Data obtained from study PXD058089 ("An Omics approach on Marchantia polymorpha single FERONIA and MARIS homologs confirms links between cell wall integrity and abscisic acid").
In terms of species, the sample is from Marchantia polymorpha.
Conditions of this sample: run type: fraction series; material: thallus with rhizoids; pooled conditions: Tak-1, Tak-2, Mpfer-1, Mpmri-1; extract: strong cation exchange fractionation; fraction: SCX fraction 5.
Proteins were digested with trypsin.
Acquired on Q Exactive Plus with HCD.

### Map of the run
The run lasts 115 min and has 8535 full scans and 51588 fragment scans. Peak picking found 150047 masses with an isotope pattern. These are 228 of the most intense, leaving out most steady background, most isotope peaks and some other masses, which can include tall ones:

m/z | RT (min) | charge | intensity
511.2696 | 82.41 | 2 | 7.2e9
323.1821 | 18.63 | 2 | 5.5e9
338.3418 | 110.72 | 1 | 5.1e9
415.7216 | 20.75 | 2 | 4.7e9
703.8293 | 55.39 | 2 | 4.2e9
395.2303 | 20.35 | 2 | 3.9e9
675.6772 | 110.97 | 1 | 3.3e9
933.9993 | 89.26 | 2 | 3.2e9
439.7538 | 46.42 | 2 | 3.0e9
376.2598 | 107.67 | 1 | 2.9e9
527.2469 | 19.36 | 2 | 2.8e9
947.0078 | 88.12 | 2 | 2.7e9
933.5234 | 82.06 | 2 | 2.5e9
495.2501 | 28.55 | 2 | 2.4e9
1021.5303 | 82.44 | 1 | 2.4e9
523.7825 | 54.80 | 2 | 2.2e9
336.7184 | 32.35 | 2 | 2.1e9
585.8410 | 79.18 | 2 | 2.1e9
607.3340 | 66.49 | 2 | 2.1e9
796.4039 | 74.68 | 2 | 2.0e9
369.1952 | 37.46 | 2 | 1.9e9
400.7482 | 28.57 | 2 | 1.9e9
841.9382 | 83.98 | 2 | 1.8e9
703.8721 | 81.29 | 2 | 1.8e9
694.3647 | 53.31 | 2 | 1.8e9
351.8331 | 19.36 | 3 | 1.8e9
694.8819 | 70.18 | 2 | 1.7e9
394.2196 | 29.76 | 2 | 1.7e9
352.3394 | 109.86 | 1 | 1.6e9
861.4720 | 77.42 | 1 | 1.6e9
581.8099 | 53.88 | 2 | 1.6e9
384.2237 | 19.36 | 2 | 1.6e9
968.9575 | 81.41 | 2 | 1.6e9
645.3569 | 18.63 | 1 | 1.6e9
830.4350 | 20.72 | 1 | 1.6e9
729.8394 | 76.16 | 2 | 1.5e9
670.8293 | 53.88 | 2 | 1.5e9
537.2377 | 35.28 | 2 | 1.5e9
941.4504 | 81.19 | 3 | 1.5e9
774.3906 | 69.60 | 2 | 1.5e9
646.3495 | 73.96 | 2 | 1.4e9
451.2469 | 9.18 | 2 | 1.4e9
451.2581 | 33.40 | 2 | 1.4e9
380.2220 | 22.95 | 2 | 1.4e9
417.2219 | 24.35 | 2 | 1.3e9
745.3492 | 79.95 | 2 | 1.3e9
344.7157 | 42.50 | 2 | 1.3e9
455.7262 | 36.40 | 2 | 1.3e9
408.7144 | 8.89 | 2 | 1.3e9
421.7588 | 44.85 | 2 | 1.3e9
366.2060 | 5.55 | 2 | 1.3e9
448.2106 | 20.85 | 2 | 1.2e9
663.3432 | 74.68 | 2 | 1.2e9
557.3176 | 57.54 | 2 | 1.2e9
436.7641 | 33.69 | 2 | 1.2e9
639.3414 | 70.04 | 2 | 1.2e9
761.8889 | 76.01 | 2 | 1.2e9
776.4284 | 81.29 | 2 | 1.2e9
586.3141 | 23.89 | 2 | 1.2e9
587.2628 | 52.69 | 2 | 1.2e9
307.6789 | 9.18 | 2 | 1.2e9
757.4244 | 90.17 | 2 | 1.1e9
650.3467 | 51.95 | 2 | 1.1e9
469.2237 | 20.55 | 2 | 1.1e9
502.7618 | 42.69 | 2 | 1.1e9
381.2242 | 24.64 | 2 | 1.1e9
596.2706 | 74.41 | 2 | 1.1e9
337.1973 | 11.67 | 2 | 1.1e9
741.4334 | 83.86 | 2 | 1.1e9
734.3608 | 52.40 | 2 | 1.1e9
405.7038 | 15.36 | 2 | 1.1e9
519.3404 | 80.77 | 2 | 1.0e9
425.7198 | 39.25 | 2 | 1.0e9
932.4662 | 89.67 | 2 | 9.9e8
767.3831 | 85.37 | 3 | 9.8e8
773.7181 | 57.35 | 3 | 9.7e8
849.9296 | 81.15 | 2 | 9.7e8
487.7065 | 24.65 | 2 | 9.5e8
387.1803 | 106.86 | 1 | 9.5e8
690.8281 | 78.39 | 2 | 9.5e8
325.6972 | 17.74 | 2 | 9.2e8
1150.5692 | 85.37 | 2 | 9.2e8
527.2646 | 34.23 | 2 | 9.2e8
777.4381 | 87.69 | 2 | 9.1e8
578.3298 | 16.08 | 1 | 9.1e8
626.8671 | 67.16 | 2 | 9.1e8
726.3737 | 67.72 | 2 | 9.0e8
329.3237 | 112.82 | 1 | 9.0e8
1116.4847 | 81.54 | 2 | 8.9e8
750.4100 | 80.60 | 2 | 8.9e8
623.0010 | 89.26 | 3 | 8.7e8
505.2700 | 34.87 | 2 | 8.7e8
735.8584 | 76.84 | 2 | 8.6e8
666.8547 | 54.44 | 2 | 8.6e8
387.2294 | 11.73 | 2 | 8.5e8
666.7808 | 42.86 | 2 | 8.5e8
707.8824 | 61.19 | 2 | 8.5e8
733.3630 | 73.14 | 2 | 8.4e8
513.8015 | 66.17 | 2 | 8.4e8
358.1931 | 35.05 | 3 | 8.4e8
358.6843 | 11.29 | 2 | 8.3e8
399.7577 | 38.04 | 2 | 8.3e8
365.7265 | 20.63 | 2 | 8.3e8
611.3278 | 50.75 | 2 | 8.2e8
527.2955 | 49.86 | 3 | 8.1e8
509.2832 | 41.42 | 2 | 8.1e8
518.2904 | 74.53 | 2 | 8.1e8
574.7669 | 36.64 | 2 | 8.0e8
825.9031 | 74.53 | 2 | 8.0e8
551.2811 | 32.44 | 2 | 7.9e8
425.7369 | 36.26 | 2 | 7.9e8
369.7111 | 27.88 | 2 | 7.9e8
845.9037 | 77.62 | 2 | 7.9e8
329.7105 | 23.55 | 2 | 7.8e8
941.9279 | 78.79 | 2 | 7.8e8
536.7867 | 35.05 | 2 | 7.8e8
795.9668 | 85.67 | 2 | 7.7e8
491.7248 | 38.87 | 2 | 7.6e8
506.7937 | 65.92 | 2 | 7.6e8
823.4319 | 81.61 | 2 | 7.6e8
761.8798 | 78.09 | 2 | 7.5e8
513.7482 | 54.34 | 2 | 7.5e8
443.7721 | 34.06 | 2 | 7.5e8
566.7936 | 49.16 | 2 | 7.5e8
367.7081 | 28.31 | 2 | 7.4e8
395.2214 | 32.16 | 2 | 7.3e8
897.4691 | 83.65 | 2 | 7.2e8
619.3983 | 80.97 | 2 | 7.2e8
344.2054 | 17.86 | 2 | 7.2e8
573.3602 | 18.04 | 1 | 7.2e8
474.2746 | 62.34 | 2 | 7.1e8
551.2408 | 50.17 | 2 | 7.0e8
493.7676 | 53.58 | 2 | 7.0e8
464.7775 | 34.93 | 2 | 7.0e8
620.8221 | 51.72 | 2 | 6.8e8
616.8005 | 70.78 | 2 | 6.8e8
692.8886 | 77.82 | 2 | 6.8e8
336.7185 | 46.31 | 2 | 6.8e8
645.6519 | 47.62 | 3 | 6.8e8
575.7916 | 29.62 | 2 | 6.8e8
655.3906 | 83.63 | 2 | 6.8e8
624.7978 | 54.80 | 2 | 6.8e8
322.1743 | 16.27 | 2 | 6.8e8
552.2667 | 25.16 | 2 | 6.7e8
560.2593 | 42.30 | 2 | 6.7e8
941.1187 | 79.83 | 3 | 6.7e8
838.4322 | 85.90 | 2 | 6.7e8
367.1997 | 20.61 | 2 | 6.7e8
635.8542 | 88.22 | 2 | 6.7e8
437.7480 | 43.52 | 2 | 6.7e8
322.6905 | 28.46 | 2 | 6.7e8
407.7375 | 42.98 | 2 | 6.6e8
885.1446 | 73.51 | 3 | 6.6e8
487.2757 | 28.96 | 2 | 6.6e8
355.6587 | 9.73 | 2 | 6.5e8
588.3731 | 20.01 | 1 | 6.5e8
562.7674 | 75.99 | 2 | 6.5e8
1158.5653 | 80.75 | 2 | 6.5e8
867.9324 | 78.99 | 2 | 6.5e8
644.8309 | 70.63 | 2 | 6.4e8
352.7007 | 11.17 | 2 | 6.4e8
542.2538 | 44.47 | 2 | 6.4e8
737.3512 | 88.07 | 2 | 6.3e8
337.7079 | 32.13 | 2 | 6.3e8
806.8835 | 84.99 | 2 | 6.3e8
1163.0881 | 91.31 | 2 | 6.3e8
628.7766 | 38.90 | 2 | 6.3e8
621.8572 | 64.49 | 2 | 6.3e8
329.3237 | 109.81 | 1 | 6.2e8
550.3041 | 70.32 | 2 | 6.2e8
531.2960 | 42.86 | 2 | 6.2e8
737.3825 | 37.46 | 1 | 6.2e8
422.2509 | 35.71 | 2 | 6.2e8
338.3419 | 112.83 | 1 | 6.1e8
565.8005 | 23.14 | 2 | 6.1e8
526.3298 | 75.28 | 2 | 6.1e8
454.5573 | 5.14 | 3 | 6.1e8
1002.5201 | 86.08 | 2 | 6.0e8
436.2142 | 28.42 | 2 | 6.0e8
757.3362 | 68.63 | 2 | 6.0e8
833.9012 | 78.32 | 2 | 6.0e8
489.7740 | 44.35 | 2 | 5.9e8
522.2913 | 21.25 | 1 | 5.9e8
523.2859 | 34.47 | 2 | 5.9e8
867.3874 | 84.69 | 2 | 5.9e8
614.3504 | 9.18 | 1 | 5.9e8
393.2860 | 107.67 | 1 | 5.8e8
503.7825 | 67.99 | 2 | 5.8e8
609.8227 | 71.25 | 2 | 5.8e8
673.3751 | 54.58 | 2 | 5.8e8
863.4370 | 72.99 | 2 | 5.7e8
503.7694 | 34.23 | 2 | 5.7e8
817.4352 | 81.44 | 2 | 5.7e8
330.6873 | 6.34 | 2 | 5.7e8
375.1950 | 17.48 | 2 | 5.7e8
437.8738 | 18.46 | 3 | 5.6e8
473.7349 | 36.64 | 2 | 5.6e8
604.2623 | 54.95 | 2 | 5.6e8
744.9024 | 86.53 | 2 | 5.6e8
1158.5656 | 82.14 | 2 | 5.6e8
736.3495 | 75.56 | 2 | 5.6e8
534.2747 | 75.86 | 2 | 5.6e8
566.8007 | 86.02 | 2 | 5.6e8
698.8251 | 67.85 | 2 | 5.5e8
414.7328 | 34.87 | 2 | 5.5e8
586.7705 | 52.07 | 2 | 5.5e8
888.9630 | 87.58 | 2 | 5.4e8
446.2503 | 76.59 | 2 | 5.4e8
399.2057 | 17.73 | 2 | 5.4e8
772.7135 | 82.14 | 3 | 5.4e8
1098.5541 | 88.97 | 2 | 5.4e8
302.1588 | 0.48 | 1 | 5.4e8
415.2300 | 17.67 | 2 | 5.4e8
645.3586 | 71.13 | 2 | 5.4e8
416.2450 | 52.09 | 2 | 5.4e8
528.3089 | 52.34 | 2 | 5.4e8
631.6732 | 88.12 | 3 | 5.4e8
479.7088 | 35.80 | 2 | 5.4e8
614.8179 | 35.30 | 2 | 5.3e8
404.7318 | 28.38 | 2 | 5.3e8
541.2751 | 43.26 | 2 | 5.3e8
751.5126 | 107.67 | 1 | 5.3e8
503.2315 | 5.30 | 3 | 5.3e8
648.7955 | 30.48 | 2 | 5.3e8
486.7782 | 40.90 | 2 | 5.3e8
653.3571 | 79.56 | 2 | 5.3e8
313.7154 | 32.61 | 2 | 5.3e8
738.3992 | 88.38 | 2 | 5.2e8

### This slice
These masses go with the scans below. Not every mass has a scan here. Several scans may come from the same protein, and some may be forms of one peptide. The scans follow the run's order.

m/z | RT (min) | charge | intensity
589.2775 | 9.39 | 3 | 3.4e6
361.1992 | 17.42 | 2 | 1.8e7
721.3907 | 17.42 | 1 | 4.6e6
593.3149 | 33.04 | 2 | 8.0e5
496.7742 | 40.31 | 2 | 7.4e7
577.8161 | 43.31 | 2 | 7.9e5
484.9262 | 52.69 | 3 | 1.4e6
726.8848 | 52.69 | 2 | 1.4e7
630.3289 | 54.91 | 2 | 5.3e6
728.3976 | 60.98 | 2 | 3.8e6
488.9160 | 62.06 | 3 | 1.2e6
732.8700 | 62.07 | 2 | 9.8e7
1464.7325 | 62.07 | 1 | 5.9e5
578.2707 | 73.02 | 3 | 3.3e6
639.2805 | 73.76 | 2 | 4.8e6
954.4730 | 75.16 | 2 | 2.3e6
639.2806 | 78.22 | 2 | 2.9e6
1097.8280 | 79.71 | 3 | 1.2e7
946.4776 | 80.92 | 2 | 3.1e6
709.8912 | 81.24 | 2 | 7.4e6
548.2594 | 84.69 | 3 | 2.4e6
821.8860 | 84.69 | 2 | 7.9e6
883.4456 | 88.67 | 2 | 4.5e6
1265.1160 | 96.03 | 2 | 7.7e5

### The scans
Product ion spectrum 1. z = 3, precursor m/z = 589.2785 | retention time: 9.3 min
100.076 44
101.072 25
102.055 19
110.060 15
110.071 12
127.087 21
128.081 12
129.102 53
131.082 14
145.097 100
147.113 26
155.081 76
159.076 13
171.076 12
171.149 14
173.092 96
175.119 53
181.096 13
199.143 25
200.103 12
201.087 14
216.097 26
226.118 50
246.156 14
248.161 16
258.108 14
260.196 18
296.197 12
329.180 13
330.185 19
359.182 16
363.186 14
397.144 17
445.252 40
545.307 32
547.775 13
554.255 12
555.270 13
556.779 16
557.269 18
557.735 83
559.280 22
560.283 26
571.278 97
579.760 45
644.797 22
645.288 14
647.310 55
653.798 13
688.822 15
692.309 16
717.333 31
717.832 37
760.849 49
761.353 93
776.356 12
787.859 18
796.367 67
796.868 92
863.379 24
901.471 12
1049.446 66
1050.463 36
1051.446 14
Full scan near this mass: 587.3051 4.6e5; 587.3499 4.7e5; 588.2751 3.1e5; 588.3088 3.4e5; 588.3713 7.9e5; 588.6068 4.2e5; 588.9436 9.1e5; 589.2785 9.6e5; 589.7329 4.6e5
Peak annotations: no ion series assigned
Ranking: unassigned

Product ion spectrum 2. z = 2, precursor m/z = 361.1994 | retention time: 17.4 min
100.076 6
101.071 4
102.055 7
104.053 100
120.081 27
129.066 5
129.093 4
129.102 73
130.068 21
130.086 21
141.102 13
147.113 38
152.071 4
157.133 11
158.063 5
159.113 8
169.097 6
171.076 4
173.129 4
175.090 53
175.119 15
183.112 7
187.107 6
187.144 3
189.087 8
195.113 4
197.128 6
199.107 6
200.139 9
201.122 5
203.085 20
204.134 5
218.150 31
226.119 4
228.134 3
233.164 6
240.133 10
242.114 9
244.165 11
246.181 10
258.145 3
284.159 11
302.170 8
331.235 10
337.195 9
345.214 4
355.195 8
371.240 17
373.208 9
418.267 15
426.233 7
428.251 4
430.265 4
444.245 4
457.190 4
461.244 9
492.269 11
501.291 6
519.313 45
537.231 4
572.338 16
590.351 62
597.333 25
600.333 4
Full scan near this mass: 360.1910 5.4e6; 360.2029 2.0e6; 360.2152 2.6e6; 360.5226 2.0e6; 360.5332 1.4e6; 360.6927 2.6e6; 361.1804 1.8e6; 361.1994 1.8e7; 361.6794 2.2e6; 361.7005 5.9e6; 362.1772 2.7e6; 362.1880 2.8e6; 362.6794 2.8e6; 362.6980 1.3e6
Peak annotations: 104.053 imm. M, 129.102 y1-H2O, 130.086 y1-NH3, 147.113 y1, 171.076 internal-TS-H2O, 175.090 a2, 189.087 internal-TS, 200.139 y2-H2O, 201.122 y2-NH3, 203.085 b2, 218.150 y2, 284.159 internal-TSL-H2O, 302.170 internal-TSL, 331.235 y3, 373.208 internal-ATSL, 418.267 y4, 519.313 y5, 572.338 y6-H2O, 590.351 y6
Ranking: {"MATSLAK": "high, 95%"}
Protein: 2-hydroxyacyl-CoA lyase (AXG93_3114s1020, A0A176W849)

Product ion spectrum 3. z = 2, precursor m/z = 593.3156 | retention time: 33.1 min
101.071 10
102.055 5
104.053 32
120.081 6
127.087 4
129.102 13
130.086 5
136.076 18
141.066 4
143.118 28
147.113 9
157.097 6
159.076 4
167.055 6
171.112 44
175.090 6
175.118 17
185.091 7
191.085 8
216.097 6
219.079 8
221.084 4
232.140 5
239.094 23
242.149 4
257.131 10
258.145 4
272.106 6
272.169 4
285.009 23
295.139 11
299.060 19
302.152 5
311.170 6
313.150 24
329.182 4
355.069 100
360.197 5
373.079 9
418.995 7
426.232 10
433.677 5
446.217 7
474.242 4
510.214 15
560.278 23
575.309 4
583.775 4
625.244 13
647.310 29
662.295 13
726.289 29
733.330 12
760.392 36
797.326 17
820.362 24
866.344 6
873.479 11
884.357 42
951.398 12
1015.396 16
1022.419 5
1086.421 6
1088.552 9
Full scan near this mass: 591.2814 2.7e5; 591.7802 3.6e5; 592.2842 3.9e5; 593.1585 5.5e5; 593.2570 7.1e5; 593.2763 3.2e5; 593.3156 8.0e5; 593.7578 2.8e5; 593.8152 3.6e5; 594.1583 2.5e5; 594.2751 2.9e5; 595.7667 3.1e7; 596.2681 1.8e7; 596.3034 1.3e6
Peak annotations: 101.071 imm. Q, 157.097 a2, 175.118 y1, 185.091 b2, 232.140 y2, 295.139 b3-H2O, 311.170 internal-SQI-H2O, 313.150 b3, 329.182 internal-SQI, 426.232 b4, 560.278 y6, 647.310 y7, 760.392 y8, 873.479 y9
Ranking: {"PSQILSPSGSGR": "high, 90%"}

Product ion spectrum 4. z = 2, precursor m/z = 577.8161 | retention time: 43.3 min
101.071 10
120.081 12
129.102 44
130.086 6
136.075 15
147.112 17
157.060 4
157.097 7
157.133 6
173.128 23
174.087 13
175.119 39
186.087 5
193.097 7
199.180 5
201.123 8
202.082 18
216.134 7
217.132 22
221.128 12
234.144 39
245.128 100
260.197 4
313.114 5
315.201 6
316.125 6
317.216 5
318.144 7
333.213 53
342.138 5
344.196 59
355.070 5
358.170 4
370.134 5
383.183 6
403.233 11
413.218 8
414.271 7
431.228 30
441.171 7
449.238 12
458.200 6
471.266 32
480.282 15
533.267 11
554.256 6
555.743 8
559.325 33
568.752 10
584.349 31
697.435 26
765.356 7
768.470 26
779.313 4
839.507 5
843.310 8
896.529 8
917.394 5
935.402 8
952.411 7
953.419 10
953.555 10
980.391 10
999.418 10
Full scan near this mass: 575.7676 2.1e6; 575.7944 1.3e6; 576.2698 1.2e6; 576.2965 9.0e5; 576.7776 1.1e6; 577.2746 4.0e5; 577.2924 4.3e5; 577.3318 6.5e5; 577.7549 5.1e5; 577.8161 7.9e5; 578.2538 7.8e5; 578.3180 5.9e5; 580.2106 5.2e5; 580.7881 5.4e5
Peak annotations: 174.087 a2, 175.119 y1, 186.087 internal-GGA, 202.082 b2, 316.125 b4, 370.134 b5-NH3, 441.171 b6-NH3, 458.200 b6, 471.266 y5, 554.256 b7-NH3, 584.349 y6, 697.435 y7, 768.470 y8, 839.507 y9, 896.529 y10, 953.555 y11
Ranking: {"NSGGAAILPAAGR": "very high, 99%"}
Protein: 2-hydroxyacyl-CoA lyase (AXG93_3114s1020, A0A176W849)

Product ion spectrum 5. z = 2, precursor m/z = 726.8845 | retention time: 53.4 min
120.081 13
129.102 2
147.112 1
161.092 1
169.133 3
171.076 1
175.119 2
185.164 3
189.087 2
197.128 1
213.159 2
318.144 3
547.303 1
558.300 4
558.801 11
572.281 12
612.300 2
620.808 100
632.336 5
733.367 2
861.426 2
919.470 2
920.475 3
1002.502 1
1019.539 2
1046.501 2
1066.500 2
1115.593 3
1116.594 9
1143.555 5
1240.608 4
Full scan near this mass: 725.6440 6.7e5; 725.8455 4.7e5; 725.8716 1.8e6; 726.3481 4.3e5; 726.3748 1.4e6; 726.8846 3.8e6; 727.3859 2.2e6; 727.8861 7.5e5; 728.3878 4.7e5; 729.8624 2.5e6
Peak annotations: 175.119 y1, 185.164 a2, 213.159 b2, 547.303 y4, 572.281 y10 2+, 612.300 y11-NH3 2+, 620.808 y11 2+, 733.367 y6, 861.426 y7, 1046.501 y9, 1143.555 y10, 1240.608 y11
Ranking: {"VLPPGQQGEVC[Carbamidomethyl]IR": "very high, 99%"}
Protein: 2-hydroxyacyl-CoA lyase (AXG93_3114s1020, A0A176W849)

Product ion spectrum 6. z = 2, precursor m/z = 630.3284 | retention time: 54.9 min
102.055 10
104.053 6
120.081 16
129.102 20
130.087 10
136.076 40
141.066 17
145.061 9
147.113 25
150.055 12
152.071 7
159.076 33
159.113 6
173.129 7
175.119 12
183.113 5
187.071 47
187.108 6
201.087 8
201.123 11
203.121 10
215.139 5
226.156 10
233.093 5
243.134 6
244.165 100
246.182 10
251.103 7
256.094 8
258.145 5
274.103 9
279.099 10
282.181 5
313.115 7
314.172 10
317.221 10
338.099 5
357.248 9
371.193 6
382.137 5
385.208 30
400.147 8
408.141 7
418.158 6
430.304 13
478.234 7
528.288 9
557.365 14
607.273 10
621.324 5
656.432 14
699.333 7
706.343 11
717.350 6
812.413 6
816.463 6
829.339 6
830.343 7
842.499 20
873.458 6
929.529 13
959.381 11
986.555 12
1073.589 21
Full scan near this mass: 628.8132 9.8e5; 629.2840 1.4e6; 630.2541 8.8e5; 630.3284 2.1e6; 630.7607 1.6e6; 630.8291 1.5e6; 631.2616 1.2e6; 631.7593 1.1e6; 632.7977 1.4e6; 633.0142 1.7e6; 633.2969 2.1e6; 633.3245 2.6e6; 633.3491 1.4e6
Peak annotations: 102.055 imm. E, 129.102 y1-H2O, 130.087 y1-NH3, 145.061 internal-SG, 147.113 y1, 159.076 a2, 159.113 internal-VS-CO, 173.129 internal-SL-CO, 183.113 internal-SL-H2O, 187.071 b2, 187.108 internal-VS, 201.123 internal-SL, 226.156 y2-H2O, 244.165 y2, 256.094 b3-H2O, 274.103 b3, 313.115 b4-H2O, 357.248 y3, 400.147 b5-H2O, 418.158 b5, 528.288 y11-H2O 2+, 557.365 y5, 621.324 precursor-H2O 2+, 656.432 y6, 842.499 y8, 929.529 y9, 986.555 y10, 1073.589 y11
Ranking: {"GESGSGEVSLIPK": "very high, 99%"}
Protein: 2-hydroxyacyl-CoA lyase (AXG93_3114s1020, A0A176W849)
Further peaks fit a co-eluting peptide: YDEM[Oxidation]VEAMEK (2+, m/z 630.76): 279.099 b2, 408.141 b3, 478.234 y4, 607.273 y5, 706.343 y6

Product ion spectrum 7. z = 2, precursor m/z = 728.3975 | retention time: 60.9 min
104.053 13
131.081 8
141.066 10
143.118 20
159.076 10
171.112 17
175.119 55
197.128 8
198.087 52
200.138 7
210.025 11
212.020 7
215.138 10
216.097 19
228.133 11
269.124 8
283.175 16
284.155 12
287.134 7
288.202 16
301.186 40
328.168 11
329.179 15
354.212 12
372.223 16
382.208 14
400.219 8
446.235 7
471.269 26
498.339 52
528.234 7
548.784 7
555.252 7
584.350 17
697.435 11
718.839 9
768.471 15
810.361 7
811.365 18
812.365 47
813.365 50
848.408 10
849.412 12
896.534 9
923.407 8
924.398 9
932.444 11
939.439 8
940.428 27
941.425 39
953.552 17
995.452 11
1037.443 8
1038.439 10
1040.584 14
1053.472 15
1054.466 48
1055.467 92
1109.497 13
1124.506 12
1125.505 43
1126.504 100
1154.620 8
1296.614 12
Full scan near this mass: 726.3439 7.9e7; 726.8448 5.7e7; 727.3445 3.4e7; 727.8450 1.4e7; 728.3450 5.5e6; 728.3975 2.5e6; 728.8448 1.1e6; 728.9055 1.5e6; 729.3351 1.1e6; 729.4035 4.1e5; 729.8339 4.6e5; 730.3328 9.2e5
Compared with scan 4, this peptide measures about 301.16 Da heavier. Recurring here: that scan's y1, y5, y6, y7, y8, y10 and y11.
Peak annotations: 175.119 y1, 471.269 y5, 584.350 y6, 697.435 y7, 768.471 y8, 896.534 y10, 953.552 y11, 1040.584 y12, 1154.620 y13
Ranking: {"STLNSGGAAILPAAGR": "high, 90%"}
Protein: 2-hydroxyacyl-CoA lyase (AXG93_3114s1020, A0A176W849)

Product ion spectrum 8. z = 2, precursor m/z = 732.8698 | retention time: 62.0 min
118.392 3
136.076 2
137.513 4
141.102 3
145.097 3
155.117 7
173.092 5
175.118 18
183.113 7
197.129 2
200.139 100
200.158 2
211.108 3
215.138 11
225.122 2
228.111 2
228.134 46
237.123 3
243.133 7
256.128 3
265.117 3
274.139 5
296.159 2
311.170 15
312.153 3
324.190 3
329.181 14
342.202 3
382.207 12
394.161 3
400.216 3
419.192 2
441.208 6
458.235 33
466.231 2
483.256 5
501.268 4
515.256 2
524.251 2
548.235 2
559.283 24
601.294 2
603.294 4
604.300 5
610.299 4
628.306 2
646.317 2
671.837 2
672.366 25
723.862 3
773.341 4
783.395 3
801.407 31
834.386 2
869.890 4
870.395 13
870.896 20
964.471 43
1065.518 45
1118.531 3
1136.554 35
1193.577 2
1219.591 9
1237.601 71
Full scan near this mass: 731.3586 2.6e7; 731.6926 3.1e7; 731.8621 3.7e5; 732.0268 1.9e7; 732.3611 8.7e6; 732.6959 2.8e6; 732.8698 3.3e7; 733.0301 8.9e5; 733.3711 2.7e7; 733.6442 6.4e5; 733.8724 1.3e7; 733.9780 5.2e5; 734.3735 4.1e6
Peak annotations: 136.076 imm. Y, 145.097 internal-TA-CO, 173.092 internal-TA, 175.118 y1, 197.129 internal-IT-H2O, 200.139 a2, 211.108 b2-NH3, 215.138 internal-IT, 225.122 internal-EL-H2O, 228.134 b2, 237.123 internal-TY-CO, 243.133 internal-EL, 256.128 internal-TAT-H2O, 265.117 internal-TY, 274.139 internal-TAT, 311.170 b3-H2O, 312.153 b3-NH3, 329.181 b3, 382.207 b4-H2O, 394.161 internal-TYE, 400.216 b4, 441.208 y4-NH3, 458.235 y4, 483.256 b5-H2O, 501.268 b5, 559.283 y5, 610.299 y11-H2O 2+, 646.317 b6-H2O, 672.366 y6, 723.862 precursor-H2O 2+, 783.395 y7-H2O, 801.407 y7, 964.471 y8, 1065.518 y9, 1136.554 y10, 1219.591 y11-H2O, 1237.601 y11
Ranking: {"NITATYELTPADR": "very high, 99%"}
Protein: 2-hydroxyacyl-CoA lyase (AXG93_3114s1020, A0A176W849)

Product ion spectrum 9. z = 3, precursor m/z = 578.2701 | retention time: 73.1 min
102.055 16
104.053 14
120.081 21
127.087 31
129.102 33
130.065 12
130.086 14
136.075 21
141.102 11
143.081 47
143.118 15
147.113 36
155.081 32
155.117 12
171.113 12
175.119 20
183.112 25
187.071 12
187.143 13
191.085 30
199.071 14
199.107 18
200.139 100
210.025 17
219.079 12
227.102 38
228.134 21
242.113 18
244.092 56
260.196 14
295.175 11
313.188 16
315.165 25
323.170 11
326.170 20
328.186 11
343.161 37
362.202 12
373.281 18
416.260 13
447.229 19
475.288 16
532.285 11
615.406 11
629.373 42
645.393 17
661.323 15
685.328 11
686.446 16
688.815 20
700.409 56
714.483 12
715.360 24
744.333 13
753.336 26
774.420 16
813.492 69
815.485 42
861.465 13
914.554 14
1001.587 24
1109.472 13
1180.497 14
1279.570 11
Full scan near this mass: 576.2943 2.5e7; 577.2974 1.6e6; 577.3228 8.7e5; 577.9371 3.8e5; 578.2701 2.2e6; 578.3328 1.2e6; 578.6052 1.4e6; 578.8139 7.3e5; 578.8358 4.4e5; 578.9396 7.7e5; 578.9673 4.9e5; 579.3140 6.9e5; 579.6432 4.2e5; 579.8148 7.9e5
Peak annotations: 102.055 imm. E, 104.053 imm. M, 129.102 y1-H2O, 130.086 y1-NH3, 136.075 imm. Y, 147.113 y1, 191.085 a2, 219.079 b2, 685.328 y5, 1279.570 b12-H2O
Ranking: {"SMEATADDILSYC[Carbamidomethyl]KK isolated at M+1": "low, 50%"}
Protein: 2-hydroxyacyl-CoA lyase (AXG93_3114s1020, A0A176W849), if the peptide is right

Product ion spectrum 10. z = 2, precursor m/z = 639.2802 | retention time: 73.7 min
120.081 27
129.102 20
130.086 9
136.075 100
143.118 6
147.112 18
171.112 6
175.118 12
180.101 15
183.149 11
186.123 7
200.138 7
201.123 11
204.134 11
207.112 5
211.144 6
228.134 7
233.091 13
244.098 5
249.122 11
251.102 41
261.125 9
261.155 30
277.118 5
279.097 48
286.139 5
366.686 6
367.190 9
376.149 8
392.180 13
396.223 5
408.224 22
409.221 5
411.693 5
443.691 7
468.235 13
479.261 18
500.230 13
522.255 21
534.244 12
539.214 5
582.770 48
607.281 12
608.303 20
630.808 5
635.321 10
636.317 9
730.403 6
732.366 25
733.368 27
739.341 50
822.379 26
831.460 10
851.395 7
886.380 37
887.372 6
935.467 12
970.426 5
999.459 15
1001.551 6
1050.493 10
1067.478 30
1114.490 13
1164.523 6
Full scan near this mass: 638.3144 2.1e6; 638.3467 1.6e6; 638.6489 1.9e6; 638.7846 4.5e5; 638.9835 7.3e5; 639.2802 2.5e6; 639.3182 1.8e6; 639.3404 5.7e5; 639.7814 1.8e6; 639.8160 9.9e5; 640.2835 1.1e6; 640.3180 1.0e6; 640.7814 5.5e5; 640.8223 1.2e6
Peak annotations: 120.081 imm. F, 129.102 y1-H2O, 130.086 y1-NH3, 136.075 imm. Y, 147.112 y1, 186.123 y2-H2O, 204.134 y2, 251.102 a2, 261.125 internal-IM[Oxidation], 261.155 y3, 279.097 b2, 392.180 b3, 408.224 y4, 411.693 y8-CH4SO 2+, 443.691 y8 2+, 468.235 y9-CH4SO 2+, 479.261 y5, 500.230 y9 2+, 539.214 b4, 607.281 precursor-CH4SO 2+, 608.303 y6, 739.341 y7, 822.379 y8-CH4SO, 886.380 y8, 935.467 y9-CH4SO, 999.459 y9, 1050.493 y10-CH4SO, 1114.490 y10
Ranking: {"YDIM[Oxidation]MEAFGGK": "very high, 99%"}
Protein: 2-hydroxyacyl-CoA lyase (AXG93_3114s1020, A0A176W849)

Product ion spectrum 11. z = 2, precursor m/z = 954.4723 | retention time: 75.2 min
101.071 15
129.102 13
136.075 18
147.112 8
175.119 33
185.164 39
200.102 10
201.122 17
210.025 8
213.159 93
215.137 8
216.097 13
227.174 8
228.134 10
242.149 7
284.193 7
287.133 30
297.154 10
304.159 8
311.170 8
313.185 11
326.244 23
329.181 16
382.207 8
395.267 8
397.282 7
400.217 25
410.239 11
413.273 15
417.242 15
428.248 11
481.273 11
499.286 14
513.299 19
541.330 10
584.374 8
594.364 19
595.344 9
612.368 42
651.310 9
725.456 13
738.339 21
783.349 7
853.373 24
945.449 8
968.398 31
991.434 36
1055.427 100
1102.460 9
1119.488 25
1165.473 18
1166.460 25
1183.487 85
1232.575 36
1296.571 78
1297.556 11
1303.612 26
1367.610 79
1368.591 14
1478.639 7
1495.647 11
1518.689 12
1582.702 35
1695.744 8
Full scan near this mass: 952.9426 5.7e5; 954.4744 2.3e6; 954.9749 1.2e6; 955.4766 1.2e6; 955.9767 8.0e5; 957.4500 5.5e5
Peak annotations: 101.071 imm. Q, 175.119 y1, 185.164 a2, 200.102 internal-QA, 201.122 internal-LS, 213.159 b2, 216.097 internal-SQ, 227.174 internal-LL, 242.149 internal-LQ, 287.133 y2-NH3, 304.159 y2, 311.170 internal-LSQ-H2O, 313.185 internal-QAL, 326.244 b3, 329.181 internal-LSQ, 395.267 b4-H2O, 400.217 y3-NH3, 413.273 b4, 417.242 y3, 541.330 b5, 584.374 a6, 594.364 b6-H2O, 595.344 b6-NH3, 612.368 b6, 651.310 y5, 725.456 b7, 738.339 y6, 783.349 y14-NH3 2+, 853.373 y7, 945.449 precursor-H2O 2+, 968.398 y8, 991.434 y9-CH4SO, 1055.427 y9, 1119.488 y10-CH4SO, 1165.473 y10-H2O, 1166.460 y10-NH3, 1183.487 y10, 1232.575 y11-CH4SO, 1296.571 y11, 1303.612 y12-CH4SO, 1367.610 y12, 1478.639 y13-NH3, 1495.647 y13, 1518.689 y14-CH4SO, 1582.702 y14
Ranking: {"VLLSQALQSDDSSM[Oxidation]LER": "very high, 99%"}
Protein: Small-subunit processome Utp12 domain-containing protein (AXG93_1278s1160, A0A176WUH9)

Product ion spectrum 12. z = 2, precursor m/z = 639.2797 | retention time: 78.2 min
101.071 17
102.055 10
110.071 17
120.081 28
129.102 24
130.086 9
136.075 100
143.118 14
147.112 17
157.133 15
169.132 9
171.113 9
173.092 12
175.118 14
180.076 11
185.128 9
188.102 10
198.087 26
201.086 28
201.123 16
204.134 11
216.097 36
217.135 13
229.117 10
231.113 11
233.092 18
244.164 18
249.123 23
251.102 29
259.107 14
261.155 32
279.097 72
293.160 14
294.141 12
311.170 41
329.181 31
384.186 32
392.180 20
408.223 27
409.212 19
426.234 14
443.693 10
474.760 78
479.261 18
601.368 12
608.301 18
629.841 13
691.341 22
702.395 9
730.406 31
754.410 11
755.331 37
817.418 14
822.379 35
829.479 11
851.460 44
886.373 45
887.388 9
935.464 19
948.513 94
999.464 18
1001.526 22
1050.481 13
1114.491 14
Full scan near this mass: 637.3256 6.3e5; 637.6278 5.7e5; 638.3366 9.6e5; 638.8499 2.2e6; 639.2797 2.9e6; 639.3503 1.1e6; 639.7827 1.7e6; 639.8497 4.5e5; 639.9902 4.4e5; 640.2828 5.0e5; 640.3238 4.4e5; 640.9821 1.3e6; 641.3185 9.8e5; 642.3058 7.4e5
Same precursor as scan 10, but 5 min later. A modification may sit on another residue here, which would move the fragments between the two sites. Shared peaks include that scan's y3, y4, y5, y6, y8, y8 2+, y9 and y10.
Peak annotations: 102.055 imm. E, 120.081 imm. F, 129.102 y1-H2O, 130.086 y1-NH3, 136.075 imm. Y, 147.112 y1, 204.134 y2, 251.102 a2, 261.155 y3, 279.097 b2, 392.180 b3, 408.223 y4, 443.693 y8 2+, 479.261 y5, 608.301 y6, 691.341 y7-CH4SO, 755.331 y7, 822.379 y8-CH4SO, 886.373 y8, 935.464 y9-CH4SO, 999.464 y9, 1114.491 y10
Ranking: {"YDIMM[Oxidation]EAFGGK": "very high, 98%"}
Protein: 2-hydroxyacyl-CoA lyase (AXG93_3114s1020, A0A176W849)

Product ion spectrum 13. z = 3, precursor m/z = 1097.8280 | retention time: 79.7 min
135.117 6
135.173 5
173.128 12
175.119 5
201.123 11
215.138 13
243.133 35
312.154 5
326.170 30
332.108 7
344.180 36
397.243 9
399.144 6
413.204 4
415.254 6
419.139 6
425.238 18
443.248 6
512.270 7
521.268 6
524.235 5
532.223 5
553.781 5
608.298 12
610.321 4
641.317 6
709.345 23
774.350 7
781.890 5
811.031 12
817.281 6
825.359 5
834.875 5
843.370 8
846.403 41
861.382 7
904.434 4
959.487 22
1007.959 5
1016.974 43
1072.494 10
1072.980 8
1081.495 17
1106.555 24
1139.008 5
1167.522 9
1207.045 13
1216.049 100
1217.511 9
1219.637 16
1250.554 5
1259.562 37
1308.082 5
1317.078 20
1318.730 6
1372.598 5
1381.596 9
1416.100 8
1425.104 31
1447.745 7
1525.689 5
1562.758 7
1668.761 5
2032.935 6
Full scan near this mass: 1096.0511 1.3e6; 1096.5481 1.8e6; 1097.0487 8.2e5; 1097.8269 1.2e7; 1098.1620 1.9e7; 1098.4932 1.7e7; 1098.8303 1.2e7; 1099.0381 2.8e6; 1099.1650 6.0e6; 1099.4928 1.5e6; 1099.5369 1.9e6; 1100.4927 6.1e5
Peak annotations: 173.128 internal-TV-CO, 175.119 y1, 201.123 internal-TV, 215.138 a2, 243.133 b2, 326.170 b3-H2O, 332.108 internal-SED, 344.180 b3, 415.254 a4, 419.139 internal-SEDS, 425.238 b4-H2O, 443.248 b4, 512.270 b5-H2O, 521.268 y5, 553.781 y10 2+, 608.298 y6, 610.321 y11 2+, 641.317 b6-H2O, 709.345 y7, 774.350 b7, 781.890 y14 2+, 843.370 b8-H2O, 846.403 y8, 861.382 b8, 959.487 y9, 1007.959 y18-H2O 2+, 1016.974 y18 2+, 1072.494 y19-H2O 2+, 1072.980 y19-NH3 2+, 1081.495 y19 2+, 1106.555 y10, 1139.008 y20 2+, 1167.522 y21 2+, 1207.045 y22-H2O 2+, 1216.049 y22 2+, 1219.637 y11, 1250.554 y23-H2O 2+, 1259.562 y23 2+, 1317.078 y24 2+, 1372.598 y25-H2O 2+, 1381.596 y25 2+, 1416.100 y26-H2O 2+, 1425.104 y26 2+, 1447.745 y13, 2032.935 y18
Ranking: {"LETVSEDSPGDEPEEDDEVLFLHTSGTTSR": "very high, 99%"}
Protein: 2-hydroxyacyl-CoA lyase (AXG93_3114s1020, A0A176W849)

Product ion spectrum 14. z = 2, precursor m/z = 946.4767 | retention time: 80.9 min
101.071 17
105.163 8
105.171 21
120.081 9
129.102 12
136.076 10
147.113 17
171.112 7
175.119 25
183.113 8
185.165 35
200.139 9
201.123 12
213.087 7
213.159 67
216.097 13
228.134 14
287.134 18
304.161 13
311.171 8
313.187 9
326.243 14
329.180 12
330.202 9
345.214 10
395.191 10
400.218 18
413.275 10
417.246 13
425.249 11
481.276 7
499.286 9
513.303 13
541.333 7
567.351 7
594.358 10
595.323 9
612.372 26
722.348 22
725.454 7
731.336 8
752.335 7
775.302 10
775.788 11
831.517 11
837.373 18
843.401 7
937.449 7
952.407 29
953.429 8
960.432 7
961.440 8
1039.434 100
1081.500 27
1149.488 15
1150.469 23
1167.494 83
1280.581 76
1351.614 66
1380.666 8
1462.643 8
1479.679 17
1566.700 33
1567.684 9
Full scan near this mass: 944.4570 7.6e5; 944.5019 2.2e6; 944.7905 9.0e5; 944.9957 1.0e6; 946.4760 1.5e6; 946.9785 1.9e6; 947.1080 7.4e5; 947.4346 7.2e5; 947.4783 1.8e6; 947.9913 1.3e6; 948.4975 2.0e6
Against scan 11, this peptide measures about 15.99 Da lighter. Shared peaks include scan 11's b3, b4, b5, b6, b7, y1, y2 and y3. Moved by the same mass: that scan's y6 to 722.348, y7 to 837.373, y8 to 952.407, y9 to 1039.434, y10 to 1167.494.
Peak annotations: 101.071 imm. Q, 175.119 y1, 183.113 internal-LS-H2O, 185.165 a2, 201.123 internal-LS, 213.159 b2, 216.097 internal-SQ, 287.134 y2-NH3, 304.161 y2, 311.171 internal-LSQ-H2O, 313.187 internal-QAL, 326.243 b3, 329.180 internal-LSQ, 400.218 y3-NH3, 413.275 b4, 417.246 y3, 541.333 b5, 594.358 b6-H2O, 612.372 b6, 722.348 y6, 725.454 b7, 731.336 y13-H2O 2+, 837.373 y7, 952.407 y8, 1039.434 y9, 1149.488 y10-H2O, 1150.469 y10-NH3, 1167.494 y10, 1280.581 y11, 1351.614 y12, 1462.643 y13-NH3, 1479.679 y13, 1566.700 y14
Ranking: {"VLLSQALQSDDSSMLER": "very high, 99%"}
Protein: Small-subunit processome Utp12 domain-containing protein (AXG93_1278s1160, A0A176WUH9)

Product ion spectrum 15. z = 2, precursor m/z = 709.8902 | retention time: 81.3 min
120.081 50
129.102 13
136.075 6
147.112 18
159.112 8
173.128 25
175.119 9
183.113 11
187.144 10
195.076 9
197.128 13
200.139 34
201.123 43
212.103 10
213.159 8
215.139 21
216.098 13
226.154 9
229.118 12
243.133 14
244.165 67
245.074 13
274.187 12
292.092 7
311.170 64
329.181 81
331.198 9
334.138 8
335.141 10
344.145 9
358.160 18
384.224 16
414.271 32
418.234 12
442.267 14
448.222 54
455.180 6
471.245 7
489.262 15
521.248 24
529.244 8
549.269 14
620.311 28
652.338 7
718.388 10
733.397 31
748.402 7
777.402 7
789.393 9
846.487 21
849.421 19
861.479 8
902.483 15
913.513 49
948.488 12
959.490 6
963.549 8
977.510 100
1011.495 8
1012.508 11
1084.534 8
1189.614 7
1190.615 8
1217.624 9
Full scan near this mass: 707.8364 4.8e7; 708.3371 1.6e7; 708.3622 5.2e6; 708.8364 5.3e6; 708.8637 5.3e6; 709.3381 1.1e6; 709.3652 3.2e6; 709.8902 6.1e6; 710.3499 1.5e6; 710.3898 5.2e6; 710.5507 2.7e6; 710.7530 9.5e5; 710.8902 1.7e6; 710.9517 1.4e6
Peak annotations: 120.081 imm. F, 129.102 y1-H2O, 147.112 y1, 187.144 a2, 197.128 b2-H2O, 215.139 b2, 216.098 internal-TN, 311.170 b3-H2O, 329.181 b3, 334.138 y3-NH3, 384.224 y4-CH4SO, 414.271 a4, 442.267 b4, 448.222 y4, 489.262 y9 2+, 549.269 y5, 620.311 y6, 733.397 y7, 913.513 y9-CH4SO, 959.490 y9-H2O, 977.510 y9
Ranking: {"ITNIPFLATPM[Oxidation]GK": "very high, 99%"}
Protein: 2-hydroxyacyl-CoA lyase (AXG93_3114s1020, A0A176W849)

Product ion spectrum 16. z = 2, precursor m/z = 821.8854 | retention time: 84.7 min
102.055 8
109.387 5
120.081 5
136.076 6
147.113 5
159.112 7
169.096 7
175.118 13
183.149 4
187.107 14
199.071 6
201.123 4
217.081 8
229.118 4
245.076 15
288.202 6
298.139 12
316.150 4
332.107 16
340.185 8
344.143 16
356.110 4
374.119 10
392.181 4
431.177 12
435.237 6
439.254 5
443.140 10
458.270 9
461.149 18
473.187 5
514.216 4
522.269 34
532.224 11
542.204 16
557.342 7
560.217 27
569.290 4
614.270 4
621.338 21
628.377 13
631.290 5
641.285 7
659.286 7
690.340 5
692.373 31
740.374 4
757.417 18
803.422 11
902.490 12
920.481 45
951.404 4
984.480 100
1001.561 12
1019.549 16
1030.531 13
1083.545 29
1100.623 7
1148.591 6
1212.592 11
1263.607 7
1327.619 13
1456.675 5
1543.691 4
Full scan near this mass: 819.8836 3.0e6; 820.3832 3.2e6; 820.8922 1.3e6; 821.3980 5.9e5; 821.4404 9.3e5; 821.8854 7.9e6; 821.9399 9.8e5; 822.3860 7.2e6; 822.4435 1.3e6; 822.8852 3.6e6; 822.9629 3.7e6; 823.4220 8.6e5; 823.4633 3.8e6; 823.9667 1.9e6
Peak annotations: 102.055 imm. E, 136.076 imm. Y, 159.112 a2, 169.096 b2-H2O, 175.118 y1, 187.107 b2, 199.071 internal-SE-H2O, 201.123 internal-EV-CO, 217.081 internal-SE, 229.118 internal-EV, 245.076 internal-ED, 288.202 y2, 298.139 b3-H2O, 316.150 b3, 332.107 internal-SED, 344.143 internal-DEV, 356.110 internal-EDE-H2O, 374.119 internal-EDE, 392.181 internal-EVY, 431.177 b4, 435.237 y3, 458.270 y4-CH4SO, 461.149 internal-SEDE, 473.187 internal-EDEV, 522.269 y4, 532.224 a5, 542.204 b5-H2O, 557.342 y5-CH4SO, 560.217 b5, 621.338 y5, 628.377 y6-CH4SO, 631.290 a6, 659.286 b6, 692.373 y6, 757.417 y7-CH4SO, 920.481 y8-CH4SO, 984.480 y8, 1019.549 y9-CH4SO, 1083.545 y9, 1148.591 y10-CH4SO, 1212.592 y10, 1327.619 y11, 1543.691 y13
Ranking: {"VSEDEVYEAVSM[Oxidation]LR": "very high, 99%"}
Protein: 2-hydroxyacyl-CoA lyase (AXG93_3114s1020, A0A176W849)
Further peaks fit a co-eluting peptide: DSPLEVVVINDTGGVK (2+, m/z 821.44): 147.113 y1, 690.340 y7, 803.422 y8, 902.490 y9, 1001.561 y10, 1100.623 y11

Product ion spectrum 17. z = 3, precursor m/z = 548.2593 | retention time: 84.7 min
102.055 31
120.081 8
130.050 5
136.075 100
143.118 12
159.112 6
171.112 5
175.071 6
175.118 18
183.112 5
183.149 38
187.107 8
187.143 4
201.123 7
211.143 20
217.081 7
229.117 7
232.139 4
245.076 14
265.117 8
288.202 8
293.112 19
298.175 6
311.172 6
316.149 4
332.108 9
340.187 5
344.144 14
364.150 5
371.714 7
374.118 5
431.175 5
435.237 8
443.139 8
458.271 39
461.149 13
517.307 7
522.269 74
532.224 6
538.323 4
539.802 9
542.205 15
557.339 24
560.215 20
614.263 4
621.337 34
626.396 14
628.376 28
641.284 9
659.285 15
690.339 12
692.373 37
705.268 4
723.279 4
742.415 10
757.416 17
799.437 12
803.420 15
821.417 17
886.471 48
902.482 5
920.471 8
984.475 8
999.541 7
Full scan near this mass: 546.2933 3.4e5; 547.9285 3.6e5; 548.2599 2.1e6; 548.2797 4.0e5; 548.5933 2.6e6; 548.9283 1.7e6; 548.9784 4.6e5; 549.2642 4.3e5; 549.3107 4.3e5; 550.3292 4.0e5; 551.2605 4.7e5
The same neutral mass as scan 16, in a different charge state and at about the same time. The peaks in common include that scan's b6, y1, y2, y3, y4, y5, y6 and y8.
Peak annotations: 102.055 imm. E, 136.075 imm. Y, 143.118 internal-AV-CO, 159.112 a2, 171.112 internal-AV, 175.118 y1, 187.107 b2, 201.123 internal-EV-CO, 217.081 internal-SE, 229.117 internal-EV, 245.076 internal-ED, 265.117 internal-YE-CO, 288.202 y2, 293.112 internal-YE, 311.172 y5 2+, 316.149 b3, 332.108 internal-SED, 344.144 internal-DEV, 364.150 internal-YEA, 374.118 internal-EDE, 431.175 b4, 435.237 y3, 458.271 y4-CH4SO, 461.149 internal-SEDE, 522.269 y4, 532.224 a5, 542.205 b5-H2O, 557.339 y5-CH4SO, 560.215 b5, 621.337 y5, 628.376 y6-CH4SO, 659.285 b6, 692.373 y6, 757.416 y7-CH4SO, 821.417 y7, 984.475 y8
Ranking: {"VSEDEVYEAVSM[Oxidation]LR": "very high, 99%"}
Protein: 2-hydroxyacyl-CoA lyase (AXG93_3114s1020, A0A176W849)

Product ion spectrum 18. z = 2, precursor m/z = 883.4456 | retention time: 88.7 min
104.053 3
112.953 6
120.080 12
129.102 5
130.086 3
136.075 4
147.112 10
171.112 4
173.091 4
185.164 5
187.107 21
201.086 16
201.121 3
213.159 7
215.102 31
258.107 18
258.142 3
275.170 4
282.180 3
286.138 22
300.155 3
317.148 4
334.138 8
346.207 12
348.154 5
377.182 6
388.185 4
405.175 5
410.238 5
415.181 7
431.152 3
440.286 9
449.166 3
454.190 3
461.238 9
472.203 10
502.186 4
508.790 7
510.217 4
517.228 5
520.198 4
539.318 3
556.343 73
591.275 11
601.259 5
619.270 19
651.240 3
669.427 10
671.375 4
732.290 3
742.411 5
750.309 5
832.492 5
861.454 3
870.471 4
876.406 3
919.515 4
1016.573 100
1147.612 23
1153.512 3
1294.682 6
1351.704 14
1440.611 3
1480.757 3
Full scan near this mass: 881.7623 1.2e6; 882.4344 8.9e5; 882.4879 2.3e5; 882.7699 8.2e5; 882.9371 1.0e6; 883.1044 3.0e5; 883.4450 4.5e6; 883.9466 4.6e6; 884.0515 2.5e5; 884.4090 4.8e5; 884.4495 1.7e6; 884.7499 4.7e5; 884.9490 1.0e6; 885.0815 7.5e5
Peak annotations: 104.053 imm. M, 120.080 imm. F, 129.102 y1-H2O, 130.086 y1-NH3, 136.075 imm. Y, 147.112 y1, 171.112 internal-VA, 173.091 internal-AE-CO, 187.107 a2, 201.086 internal-AE, 215.102 b2, 258.107 internal-AEG, 258.142 a3, 275.170 y2, 282.180 internal-PIA, 286.138 b3, 300.155 internal-VAE, 334.138 internal-EGF, 346.207 y3, 348.154 internal-PSY, 405.175 internal-AEGF, 410.238 internal-PIAQ, 415.181 b4, 454.190 b5-H2O, 461.238 internal-PSYL, 472.203 b5, 508.790 y9 2+, 539.318 y5-NH3, 556.343 y5, 591.275 a6, 601.259 b6-H2O, 619.270 b6, 669.427 y6, 671.375 internal-PSYLPI, 750.309 b7, 832.492 y7, 919.515 y8, 1016.573 y9, 1147.612 y10, 1294.682 y11, 1351.704 y12, 1480.757 y13
Ranking: {"DVAEGFMPSYLPIAQK": "very high, 99%"}
Protein: Coproporphyrinogen oxidase (Mp_4g14070, A0AAF6B9Q8)

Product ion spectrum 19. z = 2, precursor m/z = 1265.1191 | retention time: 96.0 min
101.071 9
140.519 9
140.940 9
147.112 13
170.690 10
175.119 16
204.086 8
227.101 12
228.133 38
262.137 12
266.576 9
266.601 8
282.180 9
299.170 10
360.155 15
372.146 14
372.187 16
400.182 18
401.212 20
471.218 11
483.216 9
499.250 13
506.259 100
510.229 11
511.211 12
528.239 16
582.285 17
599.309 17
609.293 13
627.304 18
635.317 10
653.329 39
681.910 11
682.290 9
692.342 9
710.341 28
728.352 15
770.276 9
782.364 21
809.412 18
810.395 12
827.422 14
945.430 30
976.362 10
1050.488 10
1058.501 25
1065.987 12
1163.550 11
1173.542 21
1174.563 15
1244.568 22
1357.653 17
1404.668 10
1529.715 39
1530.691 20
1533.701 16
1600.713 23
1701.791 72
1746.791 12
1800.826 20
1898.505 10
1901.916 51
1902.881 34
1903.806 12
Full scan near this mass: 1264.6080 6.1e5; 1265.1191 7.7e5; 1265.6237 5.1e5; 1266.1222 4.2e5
Peak annotations: no ion series assigned
Ranking: no confident match

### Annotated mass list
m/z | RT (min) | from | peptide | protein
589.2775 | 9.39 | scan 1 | unlabelled | -
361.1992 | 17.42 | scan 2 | MATSLAK | 2-hydroxyacyl-CoA lyase (A0A176W849)
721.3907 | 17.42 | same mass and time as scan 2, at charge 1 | MATSLAK | 2-hydroxyacyl-CoA lyase (A0A176W849)
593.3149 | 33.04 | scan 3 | PSQILSPSGSGR | -
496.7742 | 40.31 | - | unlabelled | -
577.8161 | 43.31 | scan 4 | NSGGAAILPAAGR | 2-hydroxyacyl-CoA lyase (A0A176W849)
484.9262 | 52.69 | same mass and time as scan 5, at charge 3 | VLPPGQQGEVC[Carbamidomethyl]IR | 2-hydroxyacyl-CoA lyase (A0A176W849)
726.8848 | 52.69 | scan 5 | VLPPGQQGEVC[Carbamidomethyl]IR | 2-hydroxyacyl-CoA lyase (A0A176W849)
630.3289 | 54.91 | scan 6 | GESGSGEVSLIPK | 2-hydroxyacyl-CoA lyase (A0A176W849)
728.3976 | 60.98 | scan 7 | STLNSGGAAILPAAGR | 2-hydroxyacyl-CoA lyase (A0A176W849)
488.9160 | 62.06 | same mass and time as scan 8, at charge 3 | NITATYELTPADR | 2-hydroxyacyl-CoA lyase (A0A176W849)
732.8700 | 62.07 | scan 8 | NITATYELTPADR | 2-hydroxyacyl-CoA lyase (A0A176W849)
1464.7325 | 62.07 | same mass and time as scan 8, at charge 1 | NITATYELTPADR | 2-hydroxyacyl-CoA lyase (A0A176W849)
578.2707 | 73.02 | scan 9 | SMEATADDILSYC[Carbamidomethyl]KK isolated at M+1 (only a guess) | 2-hydroxyacyl-CoA lyase (A0A176W849), if the peptide is right
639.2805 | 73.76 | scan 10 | YDIM[Oxidation]MEAFGGK | 2-hydroxyacyl-CoA lyase (A0A176W849)
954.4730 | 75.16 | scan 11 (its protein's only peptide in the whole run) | VLLSQALQSDDSSM[Oxidation]LER | Small-subunit processome Utp12 domain-containing protein (A0A176WUH9) (rests on one peptide)
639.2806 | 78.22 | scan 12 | YDIMM[Oxidation]EAFGGK | 2-hydroxyacyl-CoA lyase (A0A176W849)
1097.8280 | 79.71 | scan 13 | LETVSEDSPGDEPEEDDEVLFLHTSGTTSR | 2-hydroxyacyl-CoA lyase (A0A176W849)
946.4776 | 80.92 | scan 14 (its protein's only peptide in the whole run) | VLLSQALQSDDSSMLER | Small-subunit processome Utp12 domain-containing protein (A0A176WUH9) (rests on one peptide)
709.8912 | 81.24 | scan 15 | ITNIPFLATPM[Oxidation]GK | 2-hydroxyacyl-CoA lyase (A0A176W849)
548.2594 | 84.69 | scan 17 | VSEDEVYEAVSM[Oxidation]LR | 2-hydroxyacyl-CoA lyase (A0A176W849)
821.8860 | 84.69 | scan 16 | VSEDEVYEAVSM[Oxidation]LR | 2-hydroxyacyl-CoA lyase (A0A176W849)
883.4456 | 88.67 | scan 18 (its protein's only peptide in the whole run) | DVAEGFMPSYLPIAQK | Coproporphyrinogen oxidase (A0AAF6B9Q8) (rests on one peptide)
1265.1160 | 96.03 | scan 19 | unlabelled | -

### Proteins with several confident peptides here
- Scans 2, 4, 5, 6, 7, 8, 10, 12, 13, 15, 16 and 17: 10 peptides of 2-hydroxyacyl-CoA lyase (AXG93_3114s1020, A0A176W849). These scans cover residues 137-149, 152-181, 198-210, 229-244, 359-371, 730-743, 771-783, 895-901 and 1046-1056 of its 1101 residues. Scan 9 may belong here too.